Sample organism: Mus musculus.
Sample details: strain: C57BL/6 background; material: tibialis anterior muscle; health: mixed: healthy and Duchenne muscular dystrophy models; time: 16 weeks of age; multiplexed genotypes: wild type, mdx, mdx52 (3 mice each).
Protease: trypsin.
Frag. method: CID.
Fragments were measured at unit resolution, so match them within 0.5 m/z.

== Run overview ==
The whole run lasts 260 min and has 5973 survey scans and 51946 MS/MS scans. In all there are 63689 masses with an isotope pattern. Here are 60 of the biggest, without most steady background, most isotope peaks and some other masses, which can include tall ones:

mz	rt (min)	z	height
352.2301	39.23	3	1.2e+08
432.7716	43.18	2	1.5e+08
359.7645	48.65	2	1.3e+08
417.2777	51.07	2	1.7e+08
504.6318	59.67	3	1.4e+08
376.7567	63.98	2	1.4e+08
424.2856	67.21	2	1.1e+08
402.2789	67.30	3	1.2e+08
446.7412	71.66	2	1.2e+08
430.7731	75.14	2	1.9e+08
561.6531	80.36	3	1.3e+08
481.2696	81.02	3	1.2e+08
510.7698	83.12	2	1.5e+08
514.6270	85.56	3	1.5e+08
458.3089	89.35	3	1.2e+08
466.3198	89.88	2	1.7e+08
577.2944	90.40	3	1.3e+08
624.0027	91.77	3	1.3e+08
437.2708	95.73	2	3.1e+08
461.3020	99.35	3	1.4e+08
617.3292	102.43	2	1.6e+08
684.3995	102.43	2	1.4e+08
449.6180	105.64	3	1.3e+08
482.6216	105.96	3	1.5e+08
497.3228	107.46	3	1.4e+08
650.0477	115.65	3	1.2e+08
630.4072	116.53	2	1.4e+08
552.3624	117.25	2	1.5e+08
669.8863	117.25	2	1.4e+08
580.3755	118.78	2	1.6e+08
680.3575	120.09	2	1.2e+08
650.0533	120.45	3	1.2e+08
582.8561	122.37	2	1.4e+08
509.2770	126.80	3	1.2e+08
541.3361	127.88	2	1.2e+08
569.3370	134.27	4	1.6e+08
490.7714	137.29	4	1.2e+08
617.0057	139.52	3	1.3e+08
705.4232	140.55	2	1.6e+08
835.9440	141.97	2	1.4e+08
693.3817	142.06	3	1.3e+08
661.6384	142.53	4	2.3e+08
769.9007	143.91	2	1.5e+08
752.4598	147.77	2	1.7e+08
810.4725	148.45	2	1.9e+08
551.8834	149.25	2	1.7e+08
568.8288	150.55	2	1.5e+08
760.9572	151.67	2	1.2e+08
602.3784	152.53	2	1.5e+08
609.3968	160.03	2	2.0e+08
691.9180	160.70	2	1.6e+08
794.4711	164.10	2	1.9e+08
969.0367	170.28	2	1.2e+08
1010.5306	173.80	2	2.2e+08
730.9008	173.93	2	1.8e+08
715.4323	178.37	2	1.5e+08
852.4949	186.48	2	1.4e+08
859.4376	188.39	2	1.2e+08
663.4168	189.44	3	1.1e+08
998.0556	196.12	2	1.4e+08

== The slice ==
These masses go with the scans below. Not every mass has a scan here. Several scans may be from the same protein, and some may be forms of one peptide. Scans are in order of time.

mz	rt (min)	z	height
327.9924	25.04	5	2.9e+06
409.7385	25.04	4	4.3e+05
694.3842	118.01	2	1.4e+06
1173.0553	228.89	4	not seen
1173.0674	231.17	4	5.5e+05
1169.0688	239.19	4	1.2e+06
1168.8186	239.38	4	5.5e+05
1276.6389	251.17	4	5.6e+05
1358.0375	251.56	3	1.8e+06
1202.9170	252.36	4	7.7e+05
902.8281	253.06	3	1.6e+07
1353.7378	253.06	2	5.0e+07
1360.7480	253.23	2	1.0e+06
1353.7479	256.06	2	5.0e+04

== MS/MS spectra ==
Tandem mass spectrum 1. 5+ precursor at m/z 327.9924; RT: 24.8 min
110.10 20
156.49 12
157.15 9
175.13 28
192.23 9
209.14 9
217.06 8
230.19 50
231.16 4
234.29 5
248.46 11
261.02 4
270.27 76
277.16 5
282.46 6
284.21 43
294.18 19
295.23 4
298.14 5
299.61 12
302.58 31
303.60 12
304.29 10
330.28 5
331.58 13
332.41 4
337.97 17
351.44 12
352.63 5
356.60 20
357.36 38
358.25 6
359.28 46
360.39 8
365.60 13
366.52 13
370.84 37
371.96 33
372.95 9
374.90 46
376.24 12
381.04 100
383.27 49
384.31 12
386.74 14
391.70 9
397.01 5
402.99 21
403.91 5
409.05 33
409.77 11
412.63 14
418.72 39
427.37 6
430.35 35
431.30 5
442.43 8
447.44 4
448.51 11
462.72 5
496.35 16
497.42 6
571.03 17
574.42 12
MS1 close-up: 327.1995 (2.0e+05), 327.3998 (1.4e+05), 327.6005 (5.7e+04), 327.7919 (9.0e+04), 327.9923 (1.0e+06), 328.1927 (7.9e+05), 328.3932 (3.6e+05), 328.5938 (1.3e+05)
Candidate: (+229.16)-EAHK(+229.16)SEIAHR
Reliability: 99%
Alternatives: none found
Source protein: Albumin (Alb, P07724)
Fragment matches: 110.10 is immonium H | 175.13 is y1 | 192.23 is y3^2 | 284.21 is b3^2 | 294.18 is y2-H2O | 359.28 is b1 | 360.39 is b1 13C | 381.04 is b6^3 | 383.27 is y3 | 384.31 is y3 13C | 418.72 is b7^3 | 430.35 is b2 | 431.30 is b2 13C | 496.35 is y4 | 571.03 is b6^2

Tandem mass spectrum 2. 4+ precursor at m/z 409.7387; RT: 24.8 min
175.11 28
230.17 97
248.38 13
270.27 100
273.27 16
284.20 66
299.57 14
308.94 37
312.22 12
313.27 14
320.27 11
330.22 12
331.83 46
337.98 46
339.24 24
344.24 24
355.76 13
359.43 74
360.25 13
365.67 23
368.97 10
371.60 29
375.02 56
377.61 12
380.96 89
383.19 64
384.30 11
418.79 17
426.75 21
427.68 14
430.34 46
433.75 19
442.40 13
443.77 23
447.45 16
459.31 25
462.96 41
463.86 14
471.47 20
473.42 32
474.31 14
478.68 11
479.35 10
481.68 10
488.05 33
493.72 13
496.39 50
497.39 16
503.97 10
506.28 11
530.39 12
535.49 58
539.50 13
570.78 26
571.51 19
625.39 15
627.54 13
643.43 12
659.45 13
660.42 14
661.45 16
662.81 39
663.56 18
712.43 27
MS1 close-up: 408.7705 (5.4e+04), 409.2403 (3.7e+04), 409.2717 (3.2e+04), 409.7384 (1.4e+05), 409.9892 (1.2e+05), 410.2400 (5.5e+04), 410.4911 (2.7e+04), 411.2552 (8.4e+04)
The same neutral mass as scan 1, in a different charge state and at about the same time. Shared peaks include scan 1's b1, b2, b3^2, y1, y3 and y4.
Candidate: (+229.16)-EAHK(+229.16)SEIAHR
Reliability: 99%
Alternatives: none found
Source protein: Albumin (Alb, P07724)
Fragment matches: 175.11 is y1 | 284.20 is b3^2 | 312.22 is y2 | 313.27 is y5^2 | 359.43 is b1 | 360.25 is b1 13C | 383.19 is y3 | 384.30 is y3 13C | 430.34 is b2 | 462.96 is b4^2 | 496.39 is y4 | 497.39 is y4 13C | 506.28 is b5^2 | 535.49 is y7^2 | 625.39 is y5 | 627.54 is b7^2 | 662.81 is b8^2 | 712.43 is y6

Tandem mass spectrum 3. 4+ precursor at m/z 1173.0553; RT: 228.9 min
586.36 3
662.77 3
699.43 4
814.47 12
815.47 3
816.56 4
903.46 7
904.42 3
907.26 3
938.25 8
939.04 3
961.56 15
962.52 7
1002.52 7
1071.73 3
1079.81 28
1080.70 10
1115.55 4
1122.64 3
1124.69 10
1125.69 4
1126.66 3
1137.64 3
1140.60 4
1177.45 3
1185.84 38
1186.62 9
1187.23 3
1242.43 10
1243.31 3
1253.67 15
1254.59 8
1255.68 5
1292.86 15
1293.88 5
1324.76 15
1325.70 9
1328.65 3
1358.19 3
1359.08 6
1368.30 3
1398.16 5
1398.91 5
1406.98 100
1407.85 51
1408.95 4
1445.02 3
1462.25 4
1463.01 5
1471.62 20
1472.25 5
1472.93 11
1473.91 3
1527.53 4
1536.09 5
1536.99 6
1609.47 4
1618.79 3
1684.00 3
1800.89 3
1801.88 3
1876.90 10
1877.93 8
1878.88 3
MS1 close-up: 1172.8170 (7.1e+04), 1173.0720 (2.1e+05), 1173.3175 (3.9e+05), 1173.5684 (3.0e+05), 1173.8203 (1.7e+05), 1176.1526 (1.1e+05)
Candidate: (+229.16)-LNEIDFYEAFM(+15.99)EEPMTIPDK(+229.16)PN(+0.98)SEEEIVSFVEEHR
Reliability: 55%
Alternatives: (+229.16)-LNEIDFYEAFM(+15.99)EEPMTIPDK(+229.16)PNSEEEIVSFVEEHR as its M+1 isotope (prob. 25%)
Source protein: Calsequestrin-1 (Casq1, O09165), if the peptide is right
Fragment matches under the best match: 586.36 is b3 | 699.43 is b4 | 814.47 is b5 | 815.47 is b5 13C | 816.56 is y6 | 903.46 is y7 | 904.42 is y7 13C | 961.56 is b6 | 962.52 is b6 13C | 1002.52 is y8 | 1115.55 is y9 | 1124.69 is b7 | 1125.69 is b7 13C | 1137.64 is y17^2 | 1185.84 is y18^2 | 1242.43 is y19^2 | 1253.67 is b8 | 1254.59 is b8 13C | 1292.86 is y30^3 | 1324.76 is b9 | 1325.70 is b9 13C | 1406.98 is y22^2 | 1471.62 is y23^2 or b10 | 1618.79 is b11 | 1876.90 is b13 | 1877.93 is b13 13C

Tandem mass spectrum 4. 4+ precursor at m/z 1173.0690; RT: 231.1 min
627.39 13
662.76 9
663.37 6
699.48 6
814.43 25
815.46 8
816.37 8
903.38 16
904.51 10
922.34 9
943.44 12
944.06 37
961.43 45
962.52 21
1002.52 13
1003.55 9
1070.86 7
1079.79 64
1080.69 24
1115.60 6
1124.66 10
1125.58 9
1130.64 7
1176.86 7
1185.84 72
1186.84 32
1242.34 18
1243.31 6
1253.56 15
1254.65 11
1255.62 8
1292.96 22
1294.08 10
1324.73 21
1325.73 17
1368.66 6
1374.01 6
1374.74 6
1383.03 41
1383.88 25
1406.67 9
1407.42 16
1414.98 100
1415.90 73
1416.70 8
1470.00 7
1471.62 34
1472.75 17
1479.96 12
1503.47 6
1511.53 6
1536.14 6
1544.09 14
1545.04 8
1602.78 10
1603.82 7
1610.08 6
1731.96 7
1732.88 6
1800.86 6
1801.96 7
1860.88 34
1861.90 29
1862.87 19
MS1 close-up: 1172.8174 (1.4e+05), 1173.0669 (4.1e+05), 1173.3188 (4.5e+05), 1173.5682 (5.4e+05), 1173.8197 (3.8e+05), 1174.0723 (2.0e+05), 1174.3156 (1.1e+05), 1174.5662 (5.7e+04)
Candidate: (+229.16)-LNEIDFYEAFMEEPM(+15.99)TIPDK(+229.16)PNSEEEIVSFVEEHR as its M+1 isotope
Reliability: 75%
Alternatives: (+229.16)-LNEIDFYEAFMEEPM(+15.99)TIPDK(+229.16)PN(+0.98)SEEEIVSFVEEHR (prob. 5%)
Source protein: Calsequestrin-1 (Casq1, O09165), if the peptide is right
Fragment matches under the best match: 627.39 is b8^2 | 662.76 is b9^2 | 699.48 is b4 | 814.43 is b5 | 815.46 is b5 13C | 816.37 is y6 | 903.38 is y7 | 904.51 is y7 13C | 943.44 is b6-H2O or y22^3 | 961.43 is b6 | 962.52 is b6 13C | 1002.52 is y8 | 1003.55 is y8 13C | 1079.79 is y16^2 | 1115.60 is y9 | 1124.66 is b7 | 1125.58 is b7 13C | 1185.84 is y18^2 | 1242.34 is y19^2 | 1253.56 is b8 | 1254.65 is b8 13C | 1292.96 is y20^2 | 1324.73 is b9 or y31-H2O^3 | 1414.98 is y22^2 | 1471.62 is b10 | 1472.75 is b10 13C | 1544.09 is y24^2 | 1602.78 is b11 | 1603.82 is b11 13C | 1731.96 is b12 | 1732.88 is b12 13C | 1800.86 is y15 | 1801.96 is y15 13C | 1860.88 is b13 | 1861.90 is b13 13C

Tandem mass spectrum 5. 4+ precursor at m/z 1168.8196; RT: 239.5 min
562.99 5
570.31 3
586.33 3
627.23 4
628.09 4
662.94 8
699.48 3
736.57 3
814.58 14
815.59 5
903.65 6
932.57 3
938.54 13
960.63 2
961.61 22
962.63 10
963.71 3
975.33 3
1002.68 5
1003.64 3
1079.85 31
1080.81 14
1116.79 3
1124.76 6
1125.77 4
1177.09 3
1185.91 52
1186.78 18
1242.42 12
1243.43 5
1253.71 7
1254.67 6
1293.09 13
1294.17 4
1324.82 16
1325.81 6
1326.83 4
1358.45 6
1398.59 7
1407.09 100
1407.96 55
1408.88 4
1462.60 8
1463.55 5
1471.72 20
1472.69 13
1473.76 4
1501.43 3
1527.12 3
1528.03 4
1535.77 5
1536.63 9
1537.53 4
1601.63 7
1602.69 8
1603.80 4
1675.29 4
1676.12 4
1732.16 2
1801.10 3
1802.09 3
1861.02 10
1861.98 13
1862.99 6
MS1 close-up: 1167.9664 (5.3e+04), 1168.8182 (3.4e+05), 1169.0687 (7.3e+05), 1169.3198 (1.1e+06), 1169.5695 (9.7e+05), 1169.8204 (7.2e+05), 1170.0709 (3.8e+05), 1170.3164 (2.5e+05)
Candidate: (+229.16)-LNEIDFYEAFMEEPMTIPDK(+229.16)PNSEEEIVSFVEEHR
Reliability: 99%
Alternatives: none found
Source protein: Calsequestrin-1 (Casq1, O09165)
Fragment matches: 570.31 is y4 | 586.33 is b3 | 699.48 is b4 | 814.58 is b5 | 815.59 is b5 13C | 903.65 is y7 | 938.54 is y22^3 | 961.61 is b6 | 962.63 is b6 13C | 1002.68 is y8 | 1003.64 is y8 13C | 1079.85 is y16^2 | 1124.76 is b7 | 1125.77 is b7 13C | 1185.91 is y18^2 | 1242.42 is y19^2 | 1253.71 is b8 | 1254.67 is b8 13C | 1293.09 is y20^2 | 1324.82 is b9 | 1325.81 is b9 13C | 1358.45 is y21^2 | 1407.09 is y22^2 | 1471.72 is b10 or y23^2 | 1535.77 is y24^2 | 1601.63 is y25^2 | 1602.69 is b11 | 1603.80 is b11 13C | 1801.10 is y15 | 1802.09 is y15 13C | 1861.02 is b13 | 1861.98 is b13 13C

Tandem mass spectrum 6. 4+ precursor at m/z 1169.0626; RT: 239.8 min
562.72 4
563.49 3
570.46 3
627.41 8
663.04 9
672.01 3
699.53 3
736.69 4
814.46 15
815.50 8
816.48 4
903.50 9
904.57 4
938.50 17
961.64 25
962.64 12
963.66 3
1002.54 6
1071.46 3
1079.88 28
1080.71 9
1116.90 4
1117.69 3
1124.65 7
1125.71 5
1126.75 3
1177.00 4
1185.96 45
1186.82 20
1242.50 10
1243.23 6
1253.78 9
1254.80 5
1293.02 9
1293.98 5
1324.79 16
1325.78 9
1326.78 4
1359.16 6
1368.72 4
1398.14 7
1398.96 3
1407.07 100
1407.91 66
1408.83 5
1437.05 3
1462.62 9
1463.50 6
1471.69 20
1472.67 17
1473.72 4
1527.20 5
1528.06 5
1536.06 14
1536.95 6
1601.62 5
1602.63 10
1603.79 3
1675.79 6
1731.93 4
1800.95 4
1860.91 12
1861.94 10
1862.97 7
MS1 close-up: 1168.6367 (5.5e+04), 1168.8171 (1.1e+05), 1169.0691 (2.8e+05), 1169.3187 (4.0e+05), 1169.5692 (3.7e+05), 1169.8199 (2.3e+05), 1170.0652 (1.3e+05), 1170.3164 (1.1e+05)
Against scan 5, this peptide measures about 0.97 Da heavier. Recurring here: that scan's y7, y8, y18^2, y19^2, y20^2, y22^2, y22^3 and y24^2.
Candidate: (+229.16)-LNEIDFYEAFMEEPMTIPDK(+229.16)PN(+0.98)SEEEIVSFVEEHR
Reliability: 65%
Alternatives: none found
Source protein: Calsequestrin-1 (Casq1, O09165), if the peptide is right
Fragment matches: 570.46 is y4 | 663.04 is b9^2 | 699.53 is b4 | 814.46 is b5 | 815.50 is b5 13C | 903.50 is y7 | 904.57 is y7 13C | 938.50 is y22^3 | 961.64 is b6 | 962.64 is b6 13C | 1002.54 is y8 | 1124.65 is b7 | 1125.71 is b7 13C | 1185.96 is y18^2 | 1242.50 is y19^2 | 1253.78 is b8 | 1254.80 is b8 13C | 1293.02 is y20^2 | 1324.79 is b9 | 1325.78 is b9 13C | 1407.07 is y22^2 | 1437.05 is b20^2 | 1471.69 is b10 or y23^2 | 1536.06 is y24^2 | 1602.63 is b11 | 1603.79 is b11 13C | 1731.93 is b12 | 1860.91 is b13 | 1861.94 is b13 13C

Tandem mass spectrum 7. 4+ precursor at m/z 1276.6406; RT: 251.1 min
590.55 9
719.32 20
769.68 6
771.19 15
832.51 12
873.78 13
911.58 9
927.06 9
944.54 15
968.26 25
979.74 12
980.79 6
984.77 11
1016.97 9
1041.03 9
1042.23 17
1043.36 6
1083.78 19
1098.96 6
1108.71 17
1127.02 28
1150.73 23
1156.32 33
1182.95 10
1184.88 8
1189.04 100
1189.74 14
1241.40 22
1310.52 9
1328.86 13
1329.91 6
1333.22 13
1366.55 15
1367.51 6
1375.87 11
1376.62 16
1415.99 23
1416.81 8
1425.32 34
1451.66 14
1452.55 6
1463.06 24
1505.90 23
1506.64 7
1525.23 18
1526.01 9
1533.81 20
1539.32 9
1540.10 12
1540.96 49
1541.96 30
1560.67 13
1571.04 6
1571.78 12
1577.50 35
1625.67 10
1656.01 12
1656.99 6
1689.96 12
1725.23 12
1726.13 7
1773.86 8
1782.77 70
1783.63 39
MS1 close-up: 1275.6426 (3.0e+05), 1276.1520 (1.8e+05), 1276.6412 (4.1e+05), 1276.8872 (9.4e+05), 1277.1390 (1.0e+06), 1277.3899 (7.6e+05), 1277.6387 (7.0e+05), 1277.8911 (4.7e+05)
Candidate: (+229.16)-LK(+229.16)PESMYETWEDDLDGIHIVAFAEEADPDGYEFLETLK(+229.16)
Reliability: 99%
Alternatives: none found
Source protein: Calsequestrin-1 (Casq1, O09165)
Fragment matches: 590.55 is y3 | 719.32 is y4 or b8^2 | 771.19 is y11^2 | 832.51 is y5 | 927.06 is b11^2 | 944.54 is b20^3 | 968.26 is b21^3 | 979.74 is y6 | 980.79 is y6 13C | 984.77 is b12^2 | 1042.23 is b13^2 | 1083.78 is b24^3 | 1098.96 is b14^2 | 1108.71 is y7 | 1156.32 is b15^2 | 1184.88 is b16^2 | 1189.04 is b27^3 | 1189.74 is y29^3 | 1241.40 is b17^2 | 1328.86 is y9 | 1329.91 is y9 13C | 1366.55 is b19^2 | 1375.87 is b32^3 | 1415.99 is b20^2 | 1451.66 is b21^2 | 1525.23 is b22^2 | 1539.32 is b36^3 | 1540.96 is y11 | 1541.96 is y11 13C | 1560.67 is b23^2 | 1656.01 is y12 | 1656.99 is y12 13C | 1725.23 is b26^2 | 1782.77 is b27^2

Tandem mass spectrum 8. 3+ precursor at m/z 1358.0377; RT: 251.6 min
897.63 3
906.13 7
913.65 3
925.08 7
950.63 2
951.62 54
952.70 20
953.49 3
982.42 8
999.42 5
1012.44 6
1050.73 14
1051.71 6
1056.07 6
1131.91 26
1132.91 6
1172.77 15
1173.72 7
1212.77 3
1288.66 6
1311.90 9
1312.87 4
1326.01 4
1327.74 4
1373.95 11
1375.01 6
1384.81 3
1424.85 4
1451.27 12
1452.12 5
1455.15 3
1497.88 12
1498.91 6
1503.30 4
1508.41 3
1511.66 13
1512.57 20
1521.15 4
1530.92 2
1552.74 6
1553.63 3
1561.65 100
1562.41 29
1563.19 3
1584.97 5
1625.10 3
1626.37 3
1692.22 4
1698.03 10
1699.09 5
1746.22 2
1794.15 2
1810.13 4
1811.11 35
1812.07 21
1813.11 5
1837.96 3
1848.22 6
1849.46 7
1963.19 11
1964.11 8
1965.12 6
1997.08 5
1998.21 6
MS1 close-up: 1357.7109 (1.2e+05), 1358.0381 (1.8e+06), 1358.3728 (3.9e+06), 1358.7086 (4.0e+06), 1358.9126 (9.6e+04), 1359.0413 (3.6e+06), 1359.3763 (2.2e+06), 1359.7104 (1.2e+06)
Candidate: (+229.16)-AVAQDNTENPDLSIIWIDPDDFPLLVPYWEK(+229.16)
Reliability: 90%
Alternatives: none found
Source protein: Calsequestrin-1 (Casq1, O09165)
Fragment matches: 906.13 is b15^2 | 951.62 is y5 | 952.70 is y5 13C | 1050.73 is y6 | 1051.71 is y6 13C | 1131.91 is y16^2 | 1172.77 is b9 | 1173.72 is b9 13C | 1373.95 is y9 | 1375.01 is y9 13C | 1384.81 is b11 | 1451.27 is y22^2 | 1497.88 is b12 | 1511.66 is b25^2 | 1521.15 is y10 | 1561.65 is b26^2 | 1584.97 is b13 | 1698.03 is b14 | 1699.09 is b14 13C | 1811.11 is b15 | 1812.07 is b15 13C | 1848.22 is y13 | 1963.19 is y14 | 1964.11 is y14 13C | 1997.08 is b16 | 1998.21 is b16 13C

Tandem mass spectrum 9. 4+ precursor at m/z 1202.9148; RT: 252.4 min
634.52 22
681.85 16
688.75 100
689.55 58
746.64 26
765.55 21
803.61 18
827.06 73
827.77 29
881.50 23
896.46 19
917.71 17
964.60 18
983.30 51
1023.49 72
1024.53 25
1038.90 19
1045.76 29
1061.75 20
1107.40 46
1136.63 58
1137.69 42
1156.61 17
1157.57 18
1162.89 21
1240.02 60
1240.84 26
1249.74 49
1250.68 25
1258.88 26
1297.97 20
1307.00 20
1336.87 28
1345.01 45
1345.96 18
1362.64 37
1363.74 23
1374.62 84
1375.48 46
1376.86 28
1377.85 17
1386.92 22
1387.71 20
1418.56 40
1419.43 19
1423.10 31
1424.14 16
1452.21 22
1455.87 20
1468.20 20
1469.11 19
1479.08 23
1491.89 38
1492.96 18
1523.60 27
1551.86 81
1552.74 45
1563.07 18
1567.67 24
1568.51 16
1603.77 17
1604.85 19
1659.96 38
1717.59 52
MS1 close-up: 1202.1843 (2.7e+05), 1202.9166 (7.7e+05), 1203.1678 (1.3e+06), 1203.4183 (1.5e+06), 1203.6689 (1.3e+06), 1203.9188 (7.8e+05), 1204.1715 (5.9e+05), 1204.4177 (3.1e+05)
Candidate: (+229.16)-QFEMEELILELAAQVLEDK(+229.16)GVGFGLVDSEK(+229.16)DAAVAK(+229.16)
Reliability: 99%
Alternatives: none found
Source protein: Calsequestrin-1 (Casq1, O09165)
Fragment matches: 634.52 is b3 | 746.64 is y10^2 or b10^2 | 765.55 is b4 | 803.61 is y6 | 827.06 is y18^3 | 983.30 is y15^2 | 1023.49 is b6 | 1024.53 is b6 13C | 1136.63 is b7 | 1137.69 is b7 13C | 1240.02 is y18^2 | 1249.74 is b8 | 1250.68 is b8 13C | 1345.01 is b19^2 | 1362.64 is b9 | 1363.74 is b9 13C | 1374.62 is b31^3 | 1376.86 is y9 | 1377.85 is y9 13C | 1418.56 is y21^2 | 1423.10 is b21^2 | 1468.20 is y22^2 | 1491.89 is y10 | 1492.96 is y10 13C | 1567.67 is y24^2 | 1604.85 is b11

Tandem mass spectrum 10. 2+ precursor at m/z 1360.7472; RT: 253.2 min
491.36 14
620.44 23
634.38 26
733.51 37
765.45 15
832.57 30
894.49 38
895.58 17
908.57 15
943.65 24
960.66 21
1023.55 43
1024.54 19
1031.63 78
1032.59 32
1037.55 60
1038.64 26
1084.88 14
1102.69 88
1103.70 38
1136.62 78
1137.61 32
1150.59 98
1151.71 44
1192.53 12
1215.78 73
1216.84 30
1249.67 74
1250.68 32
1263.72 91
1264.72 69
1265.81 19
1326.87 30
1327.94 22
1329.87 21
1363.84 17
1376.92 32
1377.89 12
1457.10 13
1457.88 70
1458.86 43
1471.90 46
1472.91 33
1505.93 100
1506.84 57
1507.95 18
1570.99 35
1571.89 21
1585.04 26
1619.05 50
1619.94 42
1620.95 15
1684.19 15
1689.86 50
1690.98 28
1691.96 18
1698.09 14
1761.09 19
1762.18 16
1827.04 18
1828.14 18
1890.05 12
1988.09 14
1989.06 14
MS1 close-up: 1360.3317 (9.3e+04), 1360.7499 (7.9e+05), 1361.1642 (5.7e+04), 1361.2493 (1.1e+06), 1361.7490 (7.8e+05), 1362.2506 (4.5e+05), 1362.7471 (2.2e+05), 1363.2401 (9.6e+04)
Candidate: unassigned

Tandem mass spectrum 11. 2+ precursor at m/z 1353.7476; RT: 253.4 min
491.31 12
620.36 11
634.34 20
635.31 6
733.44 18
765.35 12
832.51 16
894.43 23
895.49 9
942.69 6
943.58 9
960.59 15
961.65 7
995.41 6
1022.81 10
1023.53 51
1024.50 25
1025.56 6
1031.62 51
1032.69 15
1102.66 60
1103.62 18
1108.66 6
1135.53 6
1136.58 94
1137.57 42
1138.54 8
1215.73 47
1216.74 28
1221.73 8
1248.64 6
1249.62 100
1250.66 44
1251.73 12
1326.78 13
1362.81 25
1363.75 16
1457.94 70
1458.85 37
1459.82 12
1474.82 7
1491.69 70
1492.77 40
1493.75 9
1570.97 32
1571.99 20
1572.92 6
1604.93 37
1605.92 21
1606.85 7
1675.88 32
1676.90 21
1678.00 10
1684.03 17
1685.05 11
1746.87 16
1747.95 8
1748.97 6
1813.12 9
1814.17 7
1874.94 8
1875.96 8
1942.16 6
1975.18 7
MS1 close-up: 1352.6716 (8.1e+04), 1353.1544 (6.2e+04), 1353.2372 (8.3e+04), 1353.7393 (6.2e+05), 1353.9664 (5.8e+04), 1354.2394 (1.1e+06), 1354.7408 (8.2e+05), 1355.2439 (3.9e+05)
Against scan 9, the neutral mass is about 2102.15 Da lighter. Recurring here: that scan's b3, b4, b6, b7, b8, b9 and b11.
Candidate: (+229.16)-QFEMEELILELAAQVLEDK(+229.16)
Reliability: 90%
Alternatives: none found
Source protein: Calsequestrin-1 (Casq1, O09165)
Fragment matches: 491.31 is y2 | 620.36 is y3 | 634.34 is b3 | 635.31 is b3 13C | 733.44 is y4 | 765.35 is b4 | 832.51 is y5 | 894.43 is b5 | 895.49 is b5 13C | 942.69 is y6-H2O | 943.58 is y6-NH3 | 960.59 is y6 | 961.65 is y6 13C | 995.41 is a6 | 1023.53 is b6 | 1024.50 is b6 13C | 1031.62 is y7 | 1032.69 is y7 13C | 1102.66 is y8 | 1103.62 is y8 13C | 1108.66 is a7 | 1136.58 is b7 | 1137.57 is b7 13C | 1215.73 is y9 | 1216.74 is y9 13C | 1221.73 is a8 | 1249.62 is b8 | 1250.66 is b8 13C | 1326.78 is y10-H2O | 1362.81 is b9 | 1363.75 is b9 13C | 1457.94 is y11 | 1458.85 is y11 13C | 1474.82 is b10-NH3 | 1491.69 is b10 | 1492.77 is b10 13C | 1570.97 is y12 | 1571.99 is y12 13C | 1604.93 is b11 | 1605.92 is b11 13C | 1675.88 is b12 | 1676.90 is b12 13C | 1684.03 is y13 | 1685.05 is y13 13C | 1746.87 is b13 | 1747.95 is b13 13C | 1813.12 is y14 | 1814.17 is y14 13C | 1874.94 is b14 | 1875.96 is b14 13C | 1942.16 is y15

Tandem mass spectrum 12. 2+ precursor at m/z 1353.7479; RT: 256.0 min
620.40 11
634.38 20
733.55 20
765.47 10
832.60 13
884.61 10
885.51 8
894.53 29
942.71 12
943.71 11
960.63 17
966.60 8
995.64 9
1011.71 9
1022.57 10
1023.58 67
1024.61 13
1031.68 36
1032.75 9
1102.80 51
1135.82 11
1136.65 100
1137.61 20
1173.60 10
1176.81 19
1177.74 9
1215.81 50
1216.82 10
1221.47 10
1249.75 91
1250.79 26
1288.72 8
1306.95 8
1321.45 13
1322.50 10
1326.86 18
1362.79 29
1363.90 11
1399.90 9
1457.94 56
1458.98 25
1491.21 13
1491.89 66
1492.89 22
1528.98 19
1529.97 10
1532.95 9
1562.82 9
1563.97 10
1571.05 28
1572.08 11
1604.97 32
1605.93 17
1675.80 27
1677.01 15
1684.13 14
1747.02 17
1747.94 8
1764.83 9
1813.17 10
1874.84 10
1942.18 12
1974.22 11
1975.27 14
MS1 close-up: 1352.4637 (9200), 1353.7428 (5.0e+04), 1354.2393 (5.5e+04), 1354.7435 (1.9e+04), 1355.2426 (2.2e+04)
The same precursor as scan 11, but 3 min later. The peaks in common include scan 11's y7, y8, y9, y11, y12, y13, y14 and y15.
Candidate: (+229.16)-QFEMEELILELAAQVLEDK(+229.16)
Reliability: 90%
Alternatives: none found
Source protein: Calsequestrin-1 (Casq1, O09165)
Fragment matches: 620.40 is y3 | 634.38 is b3 | 733.55 is y4 | 765.47 is b4 | 832.60 is y5 | 894.53 is b5 | 942.71 is y6-H2O | 960.63 is y6 | 995.64 is a6 | 1023.58 is b6 | 1024.61 is b6 13C | 1031.68 is y7 | 1032.75 is y7 13C | 1102.80 is y8 | 1136.65 is b7 | 1137.61 is b7 13C | 1215.81 is y9 | 1216.82 is y9 13C | 1249.75 is b8 | 1250.79 is b8 13C | 1326.86 is y10-H2O | 1362.79 is b9 | 1363.90 is b9 13C | 1457.94 is y11 | 1458.98 is y11 13C | 1491.89 is b10 | 1492.89 is b10 13C | 1571.05 is y12 | 1572.08 is y12 13C | 1604.97 is b11 | 1605.93 is b11 13C | 1684.13 is y13 | 1747.02 is b13 | 1747.94 is b13 13C | 1813.17 is y14 | 1942.18 is y15 | 1974.22 is b15 | 1975.27 is b15 13C

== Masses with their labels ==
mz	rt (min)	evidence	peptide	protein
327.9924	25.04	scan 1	(+229.16)-EAHK(+229.16)SEIAHR	Alb
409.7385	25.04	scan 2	(+229.16)-EAHK(+229.16)SEIAHR	Alb
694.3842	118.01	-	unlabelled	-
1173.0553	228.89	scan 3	(+229.16)-LNEIDFYEAFM(+15.99)EEPMTIPDK(+229.16)PN(+0.98)SEEEIVSFVEEHR (uncertain)	Casq1, if the peptide is right
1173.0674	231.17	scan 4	(+229.16)-LNEIDFYEAFMEEPM(+15.99)TIPDK(+229.16)PNSEEEIVSFVEEHR as its M+1 isotope (uncertain)	Casq1, if the peptide is right
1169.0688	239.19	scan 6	(+229.16)-LNEIDFYEAFMEEPMTIPDK(+229.16)PN(+0.98)SEEEIVSFVEEHR (uncertain)	Casq1, if the peptide is right
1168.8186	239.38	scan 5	(+229.16)-LNEIDFYEAFMEEPMTIPDK(+229.16)PNSEEEIVSFVEEHR	Casq1
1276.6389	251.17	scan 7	(+229.16)-LK(+229.16)PESMYETWEDDLDGIHIVAFAEEADPDGYEFLETLK(+229.16)	Casq1
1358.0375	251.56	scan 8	(+229.16)-AVAQDNTENPDLSIIWIDPDDFPLLVPYWEK(+229.16)	Casq1
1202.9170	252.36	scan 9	(+229.16)-QFEMEELILELAAQVLEDK(+229.16)GVGFGLVDSEK(+229.16)DAAVAK(+229.16)	Casq1
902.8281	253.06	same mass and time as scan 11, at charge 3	(+229.16)-QFEMEELILELAAQVLEDK(+229.16)	Casq1
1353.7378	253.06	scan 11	(+229.16)-QFEMEELILELAAQVLEDK(+229.16)	Casq1
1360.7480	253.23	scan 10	unlabelled	-
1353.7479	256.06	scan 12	(+229.16)-QFEMEELILELAAQVLEDK(+229.16)	Casq1

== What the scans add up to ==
- Scans 5, 7, 8, 9, 11 and 12: 5 peptides of Calsequestrin-1 (Casq1, O09165). These scans cover residues 84-119, 226-260 and 267-335 of its 405 residues. Scans 3, 4 and 6 may belong here too.